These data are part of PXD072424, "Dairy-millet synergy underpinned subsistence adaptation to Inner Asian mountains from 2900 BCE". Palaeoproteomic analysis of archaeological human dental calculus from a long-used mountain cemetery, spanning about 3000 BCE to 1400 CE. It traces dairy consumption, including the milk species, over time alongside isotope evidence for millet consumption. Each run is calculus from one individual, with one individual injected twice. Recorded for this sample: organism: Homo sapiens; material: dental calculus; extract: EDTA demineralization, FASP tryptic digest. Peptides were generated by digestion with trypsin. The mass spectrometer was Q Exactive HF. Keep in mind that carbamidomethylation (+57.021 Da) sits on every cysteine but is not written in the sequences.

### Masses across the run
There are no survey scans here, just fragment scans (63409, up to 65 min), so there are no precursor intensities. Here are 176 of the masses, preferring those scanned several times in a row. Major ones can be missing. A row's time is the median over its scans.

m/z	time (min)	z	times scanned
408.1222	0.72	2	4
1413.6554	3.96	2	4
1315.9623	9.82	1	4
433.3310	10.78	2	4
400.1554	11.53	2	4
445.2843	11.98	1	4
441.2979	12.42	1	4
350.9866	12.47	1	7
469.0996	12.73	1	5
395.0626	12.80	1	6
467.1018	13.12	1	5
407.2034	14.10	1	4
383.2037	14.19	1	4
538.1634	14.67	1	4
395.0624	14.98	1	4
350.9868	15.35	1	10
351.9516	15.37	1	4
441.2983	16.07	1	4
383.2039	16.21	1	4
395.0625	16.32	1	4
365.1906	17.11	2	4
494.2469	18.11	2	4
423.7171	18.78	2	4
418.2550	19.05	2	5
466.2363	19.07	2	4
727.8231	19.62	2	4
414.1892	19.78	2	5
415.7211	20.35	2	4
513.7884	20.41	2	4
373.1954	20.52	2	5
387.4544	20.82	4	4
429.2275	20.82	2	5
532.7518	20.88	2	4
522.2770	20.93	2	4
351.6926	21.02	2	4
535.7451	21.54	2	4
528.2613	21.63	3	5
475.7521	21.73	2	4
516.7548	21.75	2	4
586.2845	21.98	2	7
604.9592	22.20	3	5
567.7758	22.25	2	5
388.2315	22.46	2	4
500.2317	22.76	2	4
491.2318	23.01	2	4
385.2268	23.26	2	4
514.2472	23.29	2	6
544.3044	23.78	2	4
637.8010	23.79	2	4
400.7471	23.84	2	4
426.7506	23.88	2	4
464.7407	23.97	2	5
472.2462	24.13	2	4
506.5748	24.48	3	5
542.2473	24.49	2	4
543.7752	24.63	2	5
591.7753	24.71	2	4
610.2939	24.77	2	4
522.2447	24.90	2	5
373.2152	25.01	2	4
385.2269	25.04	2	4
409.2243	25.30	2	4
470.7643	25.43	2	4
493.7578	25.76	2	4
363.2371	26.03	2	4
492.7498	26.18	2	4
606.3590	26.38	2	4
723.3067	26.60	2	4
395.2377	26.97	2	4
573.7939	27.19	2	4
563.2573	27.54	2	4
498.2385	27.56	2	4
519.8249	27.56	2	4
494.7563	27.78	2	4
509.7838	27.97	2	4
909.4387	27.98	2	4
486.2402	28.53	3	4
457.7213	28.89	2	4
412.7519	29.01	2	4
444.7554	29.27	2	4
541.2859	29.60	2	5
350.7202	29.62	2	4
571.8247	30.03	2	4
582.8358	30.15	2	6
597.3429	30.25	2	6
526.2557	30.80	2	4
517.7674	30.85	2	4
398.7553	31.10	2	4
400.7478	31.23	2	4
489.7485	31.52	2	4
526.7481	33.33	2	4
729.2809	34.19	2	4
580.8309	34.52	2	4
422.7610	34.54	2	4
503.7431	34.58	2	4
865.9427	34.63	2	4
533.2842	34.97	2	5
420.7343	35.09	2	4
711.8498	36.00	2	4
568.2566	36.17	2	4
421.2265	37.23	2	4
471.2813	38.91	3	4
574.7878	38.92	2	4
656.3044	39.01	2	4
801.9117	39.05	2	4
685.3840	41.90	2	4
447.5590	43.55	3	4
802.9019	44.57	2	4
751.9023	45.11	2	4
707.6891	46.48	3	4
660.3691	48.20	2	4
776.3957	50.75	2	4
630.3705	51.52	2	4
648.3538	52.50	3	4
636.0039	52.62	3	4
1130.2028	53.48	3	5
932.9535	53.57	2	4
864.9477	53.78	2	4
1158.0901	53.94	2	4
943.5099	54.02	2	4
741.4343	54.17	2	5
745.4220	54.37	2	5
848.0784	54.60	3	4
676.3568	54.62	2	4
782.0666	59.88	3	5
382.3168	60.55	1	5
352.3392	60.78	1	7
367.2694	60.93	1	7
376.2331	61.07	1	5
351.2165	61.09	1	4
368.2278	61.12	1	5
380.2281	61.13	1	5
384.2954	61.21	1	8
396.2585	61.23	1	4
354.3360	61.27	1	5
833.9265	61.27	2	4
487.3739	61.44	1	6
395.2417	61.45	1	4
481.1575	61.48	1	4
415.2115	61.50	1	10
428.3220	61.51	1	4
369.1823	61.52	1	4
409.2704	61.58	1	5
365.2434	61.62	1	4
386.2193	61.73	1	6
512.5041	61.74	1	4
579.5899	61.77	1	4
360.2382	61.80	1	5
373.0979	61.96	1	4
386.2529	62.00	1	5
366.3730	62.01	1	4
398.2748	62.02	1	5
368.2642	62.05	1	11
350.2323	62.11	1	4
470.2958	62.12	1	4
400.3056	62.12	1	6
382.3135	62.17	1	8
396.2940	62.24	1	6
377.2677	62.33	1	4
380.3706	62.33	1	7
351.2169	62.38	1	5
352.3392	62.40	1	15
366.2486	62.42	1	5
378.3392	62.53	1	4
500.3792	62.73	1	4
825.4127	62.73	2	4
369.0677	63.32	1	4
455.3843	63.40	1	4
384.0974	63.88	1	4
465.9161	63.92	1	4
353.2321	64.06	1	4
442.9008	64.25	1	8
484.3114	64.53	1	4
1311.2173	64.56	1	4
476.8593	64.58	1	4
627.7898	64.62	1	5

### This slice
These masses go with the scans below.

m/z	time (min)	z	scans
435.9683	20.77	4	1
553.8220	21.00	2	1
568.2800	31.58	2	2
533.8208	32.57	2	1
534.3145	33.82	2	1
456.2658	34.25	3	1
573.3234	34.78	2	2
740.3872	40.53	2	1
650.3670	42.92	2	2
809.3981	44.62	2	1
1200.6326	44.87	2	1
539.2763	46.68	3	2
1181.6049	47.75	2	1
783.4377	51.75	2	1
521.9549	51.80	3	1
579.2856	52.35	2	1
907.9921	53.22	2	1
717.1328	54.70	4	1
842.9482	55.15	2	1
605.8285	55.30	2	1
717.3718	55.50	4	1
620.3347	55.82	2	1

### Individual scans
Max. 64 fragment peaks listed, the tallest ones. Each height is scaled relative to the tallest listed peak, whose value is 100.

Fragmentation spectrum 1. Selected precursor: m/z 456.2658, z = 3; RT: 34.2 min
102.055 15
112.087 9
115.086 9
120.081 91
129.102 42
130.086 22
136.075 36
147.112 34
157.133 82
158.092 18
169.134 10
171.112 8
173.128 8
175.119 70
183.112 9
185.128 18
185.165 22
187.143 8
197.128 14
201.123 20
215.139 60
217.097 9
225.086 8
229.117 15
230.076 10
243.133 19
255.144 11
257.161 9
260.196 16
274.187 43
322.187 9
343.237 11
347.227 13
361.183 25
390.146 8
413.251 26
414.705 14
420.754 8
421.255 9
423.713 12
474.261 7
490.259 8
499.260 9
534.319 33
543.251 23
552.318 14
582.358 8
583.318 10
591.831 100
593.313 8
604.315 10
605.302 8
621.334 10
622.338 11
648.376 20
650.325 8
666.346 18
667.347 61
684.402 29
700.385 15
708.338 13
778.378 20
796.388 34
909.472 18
Ions assigned:
175.119  y1
274.187  y2
684.402  y6
420.754  y7 2+
534.319  y9 2+
591.831  y10 2+
648.376  y11 2+
185.128  b2
158.092  y1-NH3
257.161  y2-NH3
583.318  y10-NH3 2+
157.133  a2
499.260  DNIR internal
102.055  E immonium
112.087  R-NH3 immonium
Peptide call: ALDNIRPALEVR (prob. 99%)

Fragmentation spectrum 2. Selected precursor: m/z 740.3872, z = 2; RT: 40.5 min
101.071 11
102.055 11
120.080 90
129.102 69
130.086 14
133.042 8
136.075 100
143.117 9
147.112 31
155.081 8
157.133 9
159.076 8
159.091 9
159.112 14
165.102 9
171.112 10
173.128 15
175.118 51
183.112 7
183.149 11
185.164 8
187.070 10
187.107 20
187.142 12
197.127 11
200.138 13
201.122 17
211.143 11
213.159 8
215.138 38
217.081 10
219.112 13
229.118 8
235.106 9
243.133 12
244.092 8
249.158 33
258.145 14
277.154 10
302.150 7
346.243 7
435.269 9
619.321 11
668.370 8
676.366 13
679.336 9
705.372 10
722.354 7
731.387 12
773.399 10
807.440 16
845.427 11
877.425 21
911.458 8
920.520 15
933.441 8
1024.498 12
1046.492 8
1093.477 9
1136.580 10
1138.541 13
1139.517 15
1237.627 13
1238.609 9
Ions assigned:
175.118  y1
435.269  y3
679.336  y5
807.440  y6
920.520  y7
1136.580  y9
1237.627  y10
619.321  y10 2+
243.133  b2
102.055  a1
215.138  a2
731.387  parent-H2O 2+
120.080  F immonium
Peptide call: ELTSELKEN(deam)FIR (prob. 95%)

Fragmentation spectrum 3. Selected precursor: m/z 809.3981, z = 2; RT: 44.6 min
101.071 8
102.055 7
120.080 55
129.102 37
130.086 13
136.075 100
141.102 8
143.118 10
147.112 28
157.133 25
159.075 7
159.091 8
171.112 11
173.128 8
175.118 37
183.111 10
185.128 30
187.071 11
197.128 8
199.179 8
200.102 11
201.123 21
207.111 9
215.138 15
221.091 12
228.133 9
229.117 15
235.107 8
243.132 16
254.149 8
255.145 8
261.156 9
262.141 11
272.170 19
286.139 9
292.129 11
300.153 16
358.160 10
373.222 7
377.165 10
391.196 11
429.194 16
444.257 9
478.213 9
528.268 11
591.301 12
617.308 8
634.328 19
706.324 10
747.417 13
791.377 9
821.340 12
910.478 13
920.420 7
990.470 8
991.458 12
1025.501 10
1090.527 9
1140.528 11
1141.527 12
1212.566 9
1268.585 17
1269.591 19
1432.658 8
Ions assigned:
147.112  y1
262.141  y2
377.165  y3
478.213  y4
591.301  y5
706.324  y6
821.340  y7
920.420  y8
991.458  y9
1090.527  y10
187.071  b2
300.153  b3
429.194  b4
528.268  b5
129.102  y1-H2O
130.086  y1-NH3
159.075  a2
286.139  AVN(deam) internal
358.160  DLE internal
102.055  E immonium
Peptide call: ADLEVVAVN(deam)DLTDN(deam)K (prob. 99%)

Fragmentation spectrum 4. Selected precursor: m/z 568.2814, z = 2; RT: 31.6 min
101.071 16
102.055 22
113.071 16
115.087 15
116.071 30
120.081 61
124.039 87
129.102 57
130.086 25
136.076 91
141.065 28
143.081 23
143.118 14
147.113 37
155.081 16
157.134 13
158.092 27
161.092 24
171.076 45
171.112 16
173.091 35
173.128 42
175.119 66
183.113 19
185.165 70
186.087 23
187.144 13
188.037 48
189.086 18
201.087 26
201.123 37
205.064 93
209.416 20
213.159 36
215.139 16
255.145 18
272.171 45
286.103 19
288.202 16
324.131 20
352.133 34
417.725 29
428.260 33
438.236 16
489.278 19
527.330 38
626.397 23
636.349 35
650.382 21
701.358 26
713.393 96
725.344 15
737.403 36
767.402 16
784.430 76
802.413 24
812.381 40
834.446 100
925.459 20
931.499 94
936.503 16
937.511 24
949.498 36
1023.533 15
Ions assigned:
175.119  y1
272.171  y2
428.260  y4
527.330  y5
713.393  y7
784.430  y8
931.499  y9
205.064  b2
352.133  b3
158.092  y1-NH3
255.145  y2-NH3
767.402  y8-NH3
141.065  b2-CH4SO
102.055  E immonium
120.081  F immonium
Peptide call: GM(ox)FAGEVGVPR (prob. 99%)

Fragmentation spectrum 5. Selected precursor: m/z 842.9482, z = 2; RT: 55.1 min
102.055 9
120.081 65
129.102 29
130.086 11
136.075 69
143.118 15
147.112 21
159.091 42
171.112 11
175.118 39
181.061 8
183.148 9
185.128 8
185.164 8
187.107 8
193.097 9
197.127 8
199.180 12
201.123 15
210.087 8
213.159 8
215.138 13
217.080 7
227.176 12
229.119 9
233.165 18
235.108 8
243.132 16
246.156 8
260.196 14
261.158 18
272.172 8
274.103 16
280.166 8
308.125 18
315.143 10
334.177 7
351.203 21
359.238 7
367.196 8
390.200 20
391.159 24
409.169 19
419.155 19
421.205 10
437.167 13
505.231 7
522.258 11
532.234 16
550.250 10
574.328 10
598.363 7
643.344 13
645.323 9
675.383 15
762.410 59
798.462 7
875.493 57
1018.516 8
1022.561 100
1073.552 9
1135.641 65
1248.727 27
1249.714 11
Ions assigned:
175.118  y1
246.156  y2
359.238  y3
574.328  y5
675.383  y6
762.410  y7
875.493  y8
1022.561  y9
1135.641  y10
1248.727  y11
217.080  b2
274.103  b3
437.167  b4
550.250  b5
419.155  b4-H2O
532.234  b5-H2O
645.323  b6-H2O
102.055  a1
409.169  a4
522.258  a5
185.128  IA internal
199.180  LL-CO internal
201.123  LS internal
227.176  LL internal
233.165  LF-CO internal
261.158  LF internal
308.125  SGY internal
334.177  GYL internal
421.205  SGYL internal
120.081  F immonium
136.075  Y immonium
Peptide call: ESGYLLFLSTSQIAR (prob. 99%)

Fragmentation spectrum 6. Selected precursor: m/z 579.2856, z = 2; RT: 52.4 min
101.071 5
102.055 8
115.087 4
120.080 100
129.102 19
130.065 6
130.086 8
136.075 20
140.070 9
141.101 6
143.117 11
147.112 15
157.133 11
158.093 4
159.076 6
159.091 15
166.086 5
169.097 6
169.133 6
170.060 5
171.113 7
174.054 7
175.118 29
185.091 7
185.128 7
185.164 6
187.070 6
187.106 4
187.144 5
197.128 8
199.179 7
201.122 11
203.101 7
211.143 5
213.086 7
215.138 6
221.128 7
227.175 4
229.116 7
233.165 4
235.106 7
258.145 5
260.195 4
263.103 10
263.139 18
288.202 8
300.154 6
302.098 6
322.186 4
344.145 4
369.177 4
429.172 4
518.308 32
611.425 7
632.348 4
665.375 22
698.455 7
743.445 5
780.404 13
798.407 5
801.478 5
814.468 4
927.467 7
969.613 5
Ions assigned:
175.118  y1
322.186  y2
518.308  y4
665.375  y5
780.404  y6
927.467  y7
158.093  y1-NH3
213.086  b2-H2O
102.055  a1
203.101  a2
120.080  F immonium
Peptide call: ETFDFPVFR (prob. 99%)

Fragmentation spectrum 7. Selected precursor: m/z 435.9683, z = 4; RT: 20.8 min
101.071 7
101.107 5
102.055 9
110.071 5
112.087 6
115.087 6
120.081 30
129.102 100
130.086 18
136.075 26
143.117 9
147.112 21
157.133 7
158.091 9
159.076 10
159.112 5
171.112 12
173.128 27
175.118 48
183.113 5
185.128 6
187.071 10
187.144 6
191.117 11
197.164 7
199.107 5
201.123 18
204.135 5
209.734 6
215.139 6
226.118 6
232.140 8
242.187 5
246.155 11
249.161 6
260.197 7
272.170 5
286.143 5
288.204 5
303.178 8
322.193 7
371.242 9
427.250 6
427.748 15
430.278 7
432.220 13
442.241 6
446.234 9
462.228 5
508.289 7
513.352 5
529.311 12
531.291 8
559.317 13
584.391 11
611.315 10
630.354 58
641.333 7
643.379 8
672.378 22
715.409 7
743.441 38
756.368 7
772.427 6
Ions assigned: no ion series assigned
Peptide call: none found

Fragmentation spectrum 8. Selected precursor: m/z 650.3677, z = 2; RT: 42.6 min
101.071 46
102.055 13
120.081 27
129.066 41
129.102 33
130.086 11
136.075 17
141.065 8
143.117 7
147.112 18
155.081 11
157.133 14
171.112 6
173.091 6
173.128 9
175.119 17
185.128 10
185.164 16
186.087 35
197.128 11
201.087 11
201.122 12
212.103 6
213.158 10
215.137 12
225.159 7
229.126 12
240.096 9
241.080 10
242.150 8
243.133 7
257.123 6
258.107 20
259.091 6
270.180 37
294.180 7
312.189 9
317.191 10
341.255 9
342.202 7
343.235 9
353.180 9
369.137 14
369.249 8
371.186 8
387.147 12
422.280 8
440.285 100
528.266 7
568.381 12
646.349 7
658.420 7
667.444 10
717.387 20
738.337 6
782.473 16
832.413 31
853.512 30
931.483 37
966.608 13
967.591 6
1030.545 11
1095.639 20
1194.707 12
Ions assigned:
175.119  y1
317.191  y3
646.349  y6
717.387  y7
832.413  y8
931.483  y9
1030.545  y10
270.180  b3
369.249  b4
229.126  y2-NH3
129.102  a2
341.255  a4
258.107  DAA internal
Peptide call: VGLVVDATLDAAR (prob. 99%)

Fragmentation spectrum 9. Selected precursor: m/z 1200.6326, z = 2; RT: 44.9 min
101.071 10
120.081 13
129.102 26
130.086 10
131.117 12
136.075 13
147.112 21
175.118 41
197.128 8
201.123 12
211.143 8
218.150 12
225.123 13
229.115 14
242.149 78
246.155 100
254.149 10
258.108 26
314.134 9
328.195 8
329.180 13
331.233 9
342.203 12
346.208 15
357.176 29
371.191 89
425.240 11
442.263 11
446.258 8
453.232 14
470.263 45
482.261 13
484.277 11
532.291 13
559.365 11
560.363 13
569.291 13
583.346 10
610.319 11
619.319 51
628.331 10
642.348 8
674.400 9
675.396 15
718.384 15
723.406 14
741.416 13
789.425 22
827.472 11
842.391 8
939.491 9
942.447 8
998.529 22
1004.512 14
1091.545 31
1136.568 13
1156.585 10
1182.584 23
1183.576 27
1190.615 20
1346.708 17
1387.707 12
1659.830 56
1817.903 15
Ions assigned:
147.112  y1
218.150  y2
346.208  y3
532.291  y4
619.319  y5
718.384  y6
789.425  y7
1004.512  y9
1091.545  y10
1190.615  y11
1346.708  y13
1659.830  y16
1817.903  y18
242.149  b2
371.191  b3
470.263  b4
583.346  b5
741.416  b7
129.102  y1-H2O
130.086  y1-NH3
201.123  y2-NH3
328.195  y3-H2O
329.180  y3-NH3
225.123  b2-NH3
453.232  b4-NH3
723.406  b7-H2O
442.263  a4
258.108  QE internal
314.134  PTD internal
342.203  EVL internal
357.176  QEV internal
569.291  PTDGVV internal
101.071  Q immonium
Peptide call: LQEVLGTPTDGVVSSQAVSWQAK (prob. 99%)

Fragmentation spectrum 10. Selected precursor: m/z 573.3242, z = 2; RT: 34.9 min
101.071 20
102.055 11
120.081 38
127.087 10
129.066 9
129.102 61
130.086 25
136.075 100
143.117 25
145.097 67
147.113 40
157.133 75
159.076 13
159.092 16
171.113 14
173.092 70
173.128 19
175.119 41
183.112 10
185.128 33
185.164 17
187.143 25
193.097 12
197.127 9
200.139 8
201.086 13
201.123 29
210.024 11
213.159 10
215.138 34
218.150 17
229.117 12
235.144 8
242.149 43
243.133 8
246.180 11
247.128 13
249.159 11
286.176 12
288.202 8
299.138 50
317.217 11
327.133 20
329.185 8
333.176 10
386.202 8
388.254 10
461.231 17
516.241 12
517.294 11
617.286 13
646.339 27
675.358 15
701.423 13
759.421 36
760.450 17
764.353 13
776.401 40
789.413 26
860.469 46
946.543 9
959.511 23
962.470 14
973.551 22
Ions assigned:
147.113  y1
246.180  y2
317.217  y3
388.254  y4
517.294  y5
646.339  y6
759.421  y7
860.469  y8
973.551  y9
173.092  b2
286.176  b3
129.102  y1-H2O
130.086  y1-NH3
145.097  a2
242.149  AAV internal
102.055  E immonium
Peptide call: TALTLEEAAVK (prob. 99%)

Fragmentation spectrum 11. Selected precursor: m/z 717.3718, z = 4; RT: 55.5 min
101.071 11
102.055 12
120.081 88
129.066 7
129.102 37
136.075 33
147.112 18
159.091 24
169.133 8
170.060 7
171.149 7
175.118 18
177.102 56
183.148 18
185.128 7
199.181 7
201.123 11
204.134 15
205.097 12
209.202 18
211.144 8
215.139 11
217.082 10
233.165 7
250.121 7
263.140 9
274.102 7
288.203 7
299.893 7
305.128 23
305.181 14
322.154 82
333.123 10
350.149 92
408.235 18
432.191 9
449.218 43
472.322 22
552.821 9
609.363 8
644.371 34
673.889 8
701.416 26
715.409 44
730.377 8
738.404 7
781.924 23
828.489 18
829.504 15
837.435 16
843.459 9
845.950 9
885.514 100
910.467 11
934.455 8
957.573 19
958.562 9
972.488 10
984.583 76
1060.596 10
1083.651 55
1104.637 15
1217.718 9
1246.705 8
Ions assigned:
147.112  y1
204.134  y2
305.181  y3
701.416  y7
829.504  y8
957.573  y10
1104.637  y11
552.821  y11 2+
1217.718  y12
609.363  y12 2+
673.889  y13 2+
738.404  y14 2+
781.924  y15 2+
845.950  y16 2+
910.467  y17 2+
205.097  b2
934.455  b8
129.102  y1-H2O
201.123  y4-NH3 2+
837.435  y16-NH3 2+
177.102  a2
730.377  PIKEDF internal
101.071  Q immonium
102.055  E immonium
120.081  F immonium
Peptide call: GFPIKEDFLEQSEQ(deam)LFGAKPVSLTGK (prob. 90%)

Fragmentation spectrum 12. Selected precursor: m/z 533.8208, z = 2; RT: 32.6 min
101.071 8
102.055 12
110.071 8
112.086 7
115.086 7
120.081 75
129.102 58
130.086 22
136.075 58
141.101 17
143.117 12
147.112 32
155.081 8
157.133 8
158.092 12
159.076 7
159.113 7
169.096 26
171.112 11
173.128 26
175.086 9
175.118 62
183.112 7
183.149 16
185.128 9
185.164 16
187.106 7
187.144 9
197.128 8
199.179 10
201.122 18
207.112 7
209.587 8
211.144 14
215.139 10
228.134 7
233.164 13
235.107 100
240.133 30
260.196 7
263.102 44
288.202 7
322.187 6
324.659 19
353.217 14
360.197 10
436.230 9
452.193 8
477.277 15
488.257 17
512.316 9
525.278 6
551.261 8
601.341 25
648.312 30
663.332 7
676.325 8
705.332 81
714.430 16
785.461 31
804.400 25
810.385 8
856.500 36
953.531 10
Ions assigned:
175.118  y1
360.197  y3
488.257  y4
601.341  y5
714.430  y6
785.461  y7
856.500  y8
477.277  y9 2+
211.144  b2
353.217  b4
158.092  y1-NH3
183.149  a2
240.133  PAA internal
101.071  Q immonium
112.086  R-NH3 immonium
Peptide call: LPAALIQGQR (prob. 99%)

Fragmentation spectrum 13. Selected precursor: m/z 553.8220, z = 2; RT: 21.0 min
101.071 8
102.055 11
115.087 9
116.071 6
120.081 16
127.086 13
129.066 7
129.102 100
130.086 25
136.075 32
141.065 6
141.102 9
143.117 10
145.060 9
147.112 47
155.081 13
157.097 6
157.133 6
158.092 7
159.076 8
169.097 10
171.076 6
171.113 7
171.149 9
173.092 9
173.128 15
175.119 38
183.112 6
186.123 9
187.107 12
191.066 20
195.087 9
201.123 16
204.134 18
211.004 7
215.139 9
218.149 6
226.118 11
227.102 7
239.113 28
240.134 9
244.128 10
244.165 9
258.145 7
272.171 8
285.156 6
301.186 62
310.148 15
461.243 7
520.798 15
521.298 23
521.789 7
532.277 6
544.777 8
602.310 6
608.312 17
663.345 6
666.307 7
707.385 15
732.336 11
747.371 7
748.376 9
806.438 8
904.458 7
Ions assigned:
147.112  y1
204.134  y2
301.186  y3
239.113  b2
310.148  b3
608.312  b6
707.385  b7
806.438  b8
129.102  y1-H2O
130.086  y1-NH3
186.123  y2-H2O
187.107  y2-NH3
285.156  GQV internal
101.071  Q immonium
Peptide call: THAIGQVVPGK (prob. 99%)

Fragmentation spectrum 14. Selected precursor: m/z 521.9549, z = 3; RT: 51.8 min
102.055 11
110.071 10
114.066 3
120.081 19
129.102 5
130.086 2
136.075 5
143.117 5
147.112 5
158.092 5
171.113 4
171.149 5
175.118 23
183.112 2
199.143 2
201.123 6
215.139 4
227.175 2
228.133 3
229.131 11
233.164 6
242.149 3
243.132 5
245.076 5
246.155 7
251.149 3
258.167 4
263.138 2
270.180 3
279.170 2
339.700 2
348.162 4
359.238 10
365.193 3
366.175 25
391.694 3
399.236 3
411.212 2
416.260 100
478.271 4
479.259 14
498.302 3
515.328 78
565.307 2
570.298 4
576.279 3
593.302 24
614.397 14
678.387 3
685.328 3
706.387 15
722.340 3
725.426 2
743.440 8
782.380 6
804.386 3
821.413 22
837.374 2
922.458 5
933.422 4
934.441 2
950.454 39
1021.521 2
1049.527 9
Ions assigned:
175.118  y1
246.155  y2
359.238  y3
416.260  y4
515.328  y5
258.167  y5 2+
614.397  y6
743.440  y7
366.175  b3
479.259  b4
593.302  b5
706.387  b6
821.413  b7
411.212  b7 2+
950.454  b8
1049.527  b9
158.092  y1-NH3
229.131  y2-NH3
399.236  y4-NH3
498.302  y5-NH3
725.426  y7-H2O
348.162  b3-H2O
576.279  b5-NH3
804.386  b7-NH3
933.422  b8-NH3
201.123  a2
565.307  a5
678.387  a6
922.458  a8
1021.521  a9
143.117  GI-CO internal
171.113  GI internal
171.149  VV-CO internal
199.143  VV internal
228.133  LN internal
242.149  GIA internal
245.076  DE internal
251.149  LH internal
270.180  VGI internal
365.193  HLN internal
102.055  E immonium
110.071  H immonium
Peptide call: DLHLNLDEVVGIAR (prob. 99%)

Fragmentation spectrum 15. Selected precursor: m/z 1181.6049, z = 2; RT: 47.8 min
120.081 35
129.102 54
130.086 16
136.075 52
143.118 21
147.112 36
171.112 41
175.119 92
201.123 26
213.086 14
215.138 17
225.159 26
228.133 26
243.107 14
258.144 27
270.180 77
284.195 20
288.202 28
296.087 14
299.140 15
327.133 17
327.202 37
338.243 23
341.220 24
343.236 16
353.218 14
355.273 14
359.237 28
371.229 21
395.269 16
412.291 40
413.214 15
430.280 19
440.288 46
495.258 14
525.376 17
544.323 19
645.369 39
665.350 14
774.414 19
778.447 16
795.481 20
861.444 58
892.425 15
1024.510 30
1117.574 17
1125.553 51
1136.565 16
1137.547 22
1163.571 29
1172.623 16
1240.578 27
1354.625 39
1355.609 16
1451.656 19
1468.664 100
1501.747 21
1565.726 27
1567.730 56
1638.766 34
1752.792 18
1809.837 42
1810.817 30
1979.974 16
Ions assigned:
175.119  y1
288.202  y2
201.123  b2
1172.623  parent-H2O 2+
Peptide call: TVQNVLDLRQNLEETM(ox)SSLR (prob. 30%) / SIGIIANQPSVM(ox)SGVLDIDSSDK (prob. 30%)
Another sequence also explains some of the peaks.

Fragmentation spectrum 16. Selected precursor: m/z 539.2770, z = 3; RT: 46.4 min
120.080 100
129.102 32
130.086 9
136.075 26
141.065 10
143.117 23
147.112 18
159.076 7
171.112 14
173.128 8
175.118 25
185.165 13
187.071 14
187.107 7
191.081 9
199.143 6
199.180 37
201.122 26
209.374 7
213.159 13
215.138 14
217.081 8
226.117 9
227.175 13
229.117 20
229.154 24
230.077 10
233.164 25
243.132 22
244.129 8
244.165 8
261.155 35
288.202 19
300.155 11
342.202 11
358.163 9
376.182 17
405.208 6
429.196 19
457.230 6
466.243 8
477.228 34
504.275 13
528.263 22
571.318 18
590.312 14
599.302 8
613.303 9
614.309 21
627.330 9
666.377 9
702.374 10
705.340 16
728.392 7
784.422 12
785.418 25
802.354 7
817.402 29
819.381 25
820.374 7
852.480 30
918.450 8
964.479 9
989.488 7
Relative to scan 3, the neutral mass is about 1.97 Da lighter. Shared peaks include that scan's b2, b3, b4, b5 and y1. Moved by the same mass: that scan's y7 to 819.381, y8 to 918.450, y9 to 989.488.
Ions assigned:
147.112  y1
261.155  y2
376.182  y3
477.228  y4
590.312  y5
705.340  y6
819.381  y7
918.450  y8
989.488  y9
187.071  b2
300.155  b3
429.196  b4
528.263  b5
627.330  b6
129.102  y1-H2O
130.086  y1-NH3
244.129  y2-NH3
802.354  y7-NH3
159.076  a2
342.202  LEV internal
358.163  DLE internal
457.230  DLEV internal
Peptide call: ADLEVVAVNDLTDNK (prob. 99%)

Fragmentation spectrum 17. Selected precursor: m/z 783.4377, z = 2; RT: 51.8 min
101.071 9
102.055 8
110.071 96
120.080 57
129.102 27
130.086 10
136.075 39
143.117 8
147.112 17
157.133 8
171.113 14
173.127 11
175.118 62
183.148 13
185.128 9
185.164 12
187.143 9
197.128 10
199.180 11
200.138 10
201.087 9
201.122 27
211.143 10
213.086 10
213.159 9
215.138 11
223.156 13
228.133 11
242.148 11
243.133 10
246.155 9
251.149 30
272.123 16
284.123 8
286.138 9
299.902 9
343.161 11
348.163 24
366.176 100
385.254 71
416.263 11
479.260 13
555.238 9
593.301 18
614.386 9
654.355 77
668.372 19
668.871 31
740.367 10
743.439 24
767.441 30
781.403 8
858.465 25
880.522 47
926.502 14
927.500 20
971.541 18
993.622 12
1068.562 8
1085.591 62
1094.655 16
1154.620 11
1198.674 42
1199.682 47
Ions assigned:
175.118  y1
246.155  y2
416.263  y4
743.439  y7
858.465  y8
971.541  y9
1085.591  y10
1198.674  y11
668.372  y12 2+
366.176  b3
479.260  b4
593.301  b5
1068.562  y10-NH3
348.163  b3-H2O
201.122  a2
242.148  GIA internal
343.161  NLD internal
102.055  E immonium
110.071  H immonium
668.871  y12 2+ isotope
1199.682  y11 isotope
Peptide call: DLHLNLDEVVGIAR as its M+2 isotope (prob. 99%)

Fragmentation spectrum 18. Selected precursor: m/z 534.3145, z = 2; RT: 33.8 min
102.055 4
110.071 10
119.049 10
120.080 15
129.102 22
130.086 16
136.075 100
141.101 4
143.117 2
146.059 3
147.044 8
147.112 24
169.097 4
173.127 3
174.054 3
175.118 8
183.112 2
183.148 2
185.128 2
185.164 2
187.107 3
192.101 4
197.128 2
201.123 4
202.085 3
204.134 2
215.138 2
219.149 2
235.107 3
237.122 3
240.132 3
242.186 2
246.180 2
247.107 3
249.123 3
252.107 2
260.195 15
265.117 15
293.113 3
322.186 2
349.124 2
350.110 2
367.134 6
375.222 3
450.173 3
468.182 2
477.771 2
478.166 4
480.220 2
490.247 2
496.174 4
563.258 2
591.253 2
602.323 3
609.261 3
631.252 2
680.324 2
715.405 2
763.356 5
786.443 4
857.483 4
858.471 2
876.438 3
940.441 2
Ions assigned:
175.118  y1
602.323  y5
715.405  y6
786.443  y7
857.483  y8
477.771  y9 2+
183.148  a2
Peptide call: LPAALIQ(deam)GQR (prob. 50%) / LPAALIQGQ(deam)R (prob. 35%)
Too few site-determining ions to place the modification firmly.

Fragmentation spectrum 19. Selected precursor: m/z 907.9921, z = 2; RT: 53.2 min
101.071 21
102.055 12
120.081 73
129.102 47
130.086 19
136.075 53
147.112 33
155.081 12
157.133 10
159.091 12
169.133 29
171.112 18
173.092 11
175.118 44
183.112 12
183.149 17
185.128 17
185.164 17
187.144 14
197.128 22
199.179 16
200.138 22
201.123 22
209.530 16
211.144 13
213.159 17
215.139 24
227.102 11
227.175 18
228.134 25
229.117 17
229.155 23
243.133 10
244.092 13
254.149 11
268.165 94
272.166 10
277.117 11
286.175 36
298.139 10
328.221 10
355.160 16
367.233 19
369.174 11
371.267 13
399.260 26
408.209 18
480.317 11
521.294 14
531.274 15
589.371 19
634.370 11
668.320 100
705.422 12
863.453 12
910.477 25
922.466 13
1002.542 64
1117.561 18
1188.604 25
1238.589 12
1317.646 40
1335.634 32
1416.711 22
Ions assigned:
147.112  y1
408.209  y4
521.294  y5
634.370  y6
705.422  y7
1002.542  y10
1117.561  y11
1188.604  y12
1317.646  y13
1416.711  y14
173.092  b2
286.175  b3
399.260  b4
910.477  b9
129.102  y1-H2O
130.086  y1-NH3
863.453  y17-H2O 2+
155.081  b2-H2O
268.165  b3-H2O
480.317  b5-H2O
371.267  a4
298.139  PAE internal
328.221  TLL internal
355.160  ADPA internal
369.174  PAEA internal
102.055  E immonium
Peptide call: ATLLVEADPAEALLSSSK (prob. 99%)

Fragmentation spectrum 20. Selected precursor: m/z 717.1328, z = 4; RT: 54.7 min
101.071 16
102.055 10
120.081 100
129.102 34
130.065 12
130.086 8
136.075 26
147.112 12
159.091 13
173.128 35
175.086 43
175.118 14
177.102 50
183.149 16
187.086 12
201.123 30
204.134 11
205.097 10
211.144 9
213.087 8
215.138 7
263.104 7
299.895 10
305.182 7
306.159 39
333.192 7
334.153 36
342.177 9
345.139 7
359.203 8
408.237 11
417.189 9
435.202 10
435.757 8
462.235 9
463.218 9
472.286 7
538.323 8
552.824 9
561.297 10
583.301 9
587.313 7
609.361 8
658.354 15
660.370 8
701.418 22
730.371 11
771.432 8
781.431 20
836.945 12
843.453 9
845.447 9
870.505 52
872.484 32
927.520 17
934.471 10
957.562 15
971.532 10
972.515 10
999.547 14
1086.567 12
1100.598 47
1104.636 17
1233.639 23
Relative to scan 11, this peptide measures about 0.96 Da lighter. The peaks in common include scan 11's y1, y2, y3, y7, y10, y11, y11 2+ and y12 2+. Shifted by that mass, divided by the ion's charge: scan 11's y15 2+ to 781.431.
Ions assigned:
147.112  y1
204.134  y2
305.182  y3
701.418  y7
957.562  y10
1104.636  y11
552.824  y11 2+
609.361  y12 2+
781.431  y15 2+
205.097  b2
934.471  b8
129.102  y1-H2O
130.086  y1-NH3
201.123  y4-NH3 2+
836.945  y16-NH3 2+
187.086  b2-H2O
177.102  a2
345.139  EQS internal
730.371  PIKEDF internal
101.071  Q immonium
102.055  E immonium
120.081  F immonium
Peptide call: GFPIKEDFLEQSEQLFGAKPVSLTGK (prob. 90%)

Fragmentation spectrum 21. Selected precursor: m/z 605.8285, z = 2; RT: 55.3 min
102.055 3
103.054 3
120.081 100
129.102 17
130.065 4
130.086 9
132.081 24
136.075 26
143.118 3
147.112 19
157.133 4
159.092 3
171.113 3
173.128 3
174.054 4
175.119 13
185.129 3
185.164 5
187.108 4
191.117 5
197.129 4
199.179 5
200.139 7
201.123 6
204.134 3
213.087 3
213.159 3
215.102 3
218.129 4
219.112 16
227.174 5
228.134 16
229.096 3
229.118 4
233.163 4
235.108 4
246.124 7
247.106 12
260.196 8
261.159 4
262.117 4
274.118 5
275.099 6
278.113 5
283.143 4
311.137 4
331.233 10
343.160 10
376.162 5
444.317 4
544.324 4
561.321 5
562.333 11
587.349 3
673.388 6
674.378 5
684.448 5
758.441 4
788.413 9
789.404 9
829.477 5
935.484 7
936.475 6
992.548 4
Ions assigned:
175.119  y1
758.441  y6
829.477  y7
992.548  y8
219.112  b2
191.117  a2
102.055  E immonium
120.081  F immonium
136.075  Y immonium
Peptide call: AFYALLDELR (prob. 90%)

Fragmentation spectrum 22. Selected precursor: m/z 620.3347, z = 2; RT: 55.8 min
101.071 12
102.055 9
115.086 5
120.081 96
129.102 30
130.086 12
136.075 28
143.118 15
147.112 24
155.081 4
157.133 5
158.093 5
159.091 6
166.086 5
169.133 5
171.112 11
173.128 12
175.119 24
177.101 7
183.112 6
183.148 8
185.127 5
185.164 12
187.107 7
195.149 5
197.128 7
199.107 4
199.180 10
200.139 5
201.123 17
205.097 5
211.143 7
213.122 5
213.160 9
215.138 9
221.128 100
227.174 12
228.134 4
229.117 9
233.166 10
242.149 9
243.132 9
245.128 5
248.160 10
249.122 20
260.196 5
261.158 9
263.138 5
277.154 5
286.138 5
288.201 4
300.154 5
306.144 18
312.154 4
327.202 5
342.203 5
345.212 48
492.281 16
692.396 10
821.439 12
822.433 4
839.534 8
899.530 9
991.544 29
Ions assigned:
147.112  y1
248.160  y2
345.212  y3
492.281  y4
692.396  y6
821.439  y7
991.544  y9
249.122  b2
306.144  b3
129.102  y1-H2O
130.086  y1-NH3
327.202  y3-H2O
221.128  a2
143.118  GL-CO internal
171.112  GL internal
173.128  SL-CO internal
177.101  FG-CO internal
183.112  SL-H2O internal
199.107  PT internal
201.123  SL internal
205.097  FG internal
215.138  LE-CO internal
233.166  LF-CO internal
243.132  LE internal
245.128  FP internal
261.158  LF internal
300.154  GLE internal
102.055  E immonium
120.081  F immonium
Peptide call: TFGLESLFPTK (prob. 99%)

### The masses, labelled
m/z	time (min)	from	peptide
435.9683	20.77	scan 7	unknown
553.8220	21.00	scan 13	THAIGQVVPGK
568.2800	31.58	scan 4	GM(ox)FAGEVGVPR
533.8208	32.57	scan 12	LPAALIQGQR
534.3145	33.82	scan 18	LPAALIQ(deam)GQR (site uncertain)
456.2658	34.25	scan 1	ALDNIRPALEVR
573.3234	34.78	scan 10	TALTLEEAAVK
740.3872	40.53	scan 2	ELTSELKEN(deam)FIR
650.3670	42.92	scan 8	VGLVVDATLDAAR
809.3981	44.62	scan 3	ADLEVVAVN(deam)DLTDN(deam)K
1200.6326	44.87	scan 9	LQEVLGTPTDGVVSSQAVSWQAK
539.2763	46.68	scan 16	ADLEVVAVNDLTDNK
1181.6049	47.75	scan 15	TVQNVLDLRQNLEETM(ox)SSLR (only a guess)
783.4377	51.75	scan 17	DLHLNLDEVVGIAR as its M+2 isotope
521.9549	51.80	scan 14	DLHLNLDEVVGIAR
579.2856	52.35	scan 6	ETFDFPVFR
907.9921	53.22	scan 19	ATLLVEADPAEALLSSSK
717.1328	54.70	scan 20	GFPIKEDFLEQSEQLFGAKPVSLTGK
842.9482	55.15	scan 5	ESGYLLFLSTSQIAR
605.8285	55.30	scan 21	AFYALLDELR
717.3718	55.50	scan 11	GFPIKEDFLEQSEQ(deam)LFGAKPVSLTGK
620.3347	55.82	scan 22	TFGLESLFPTK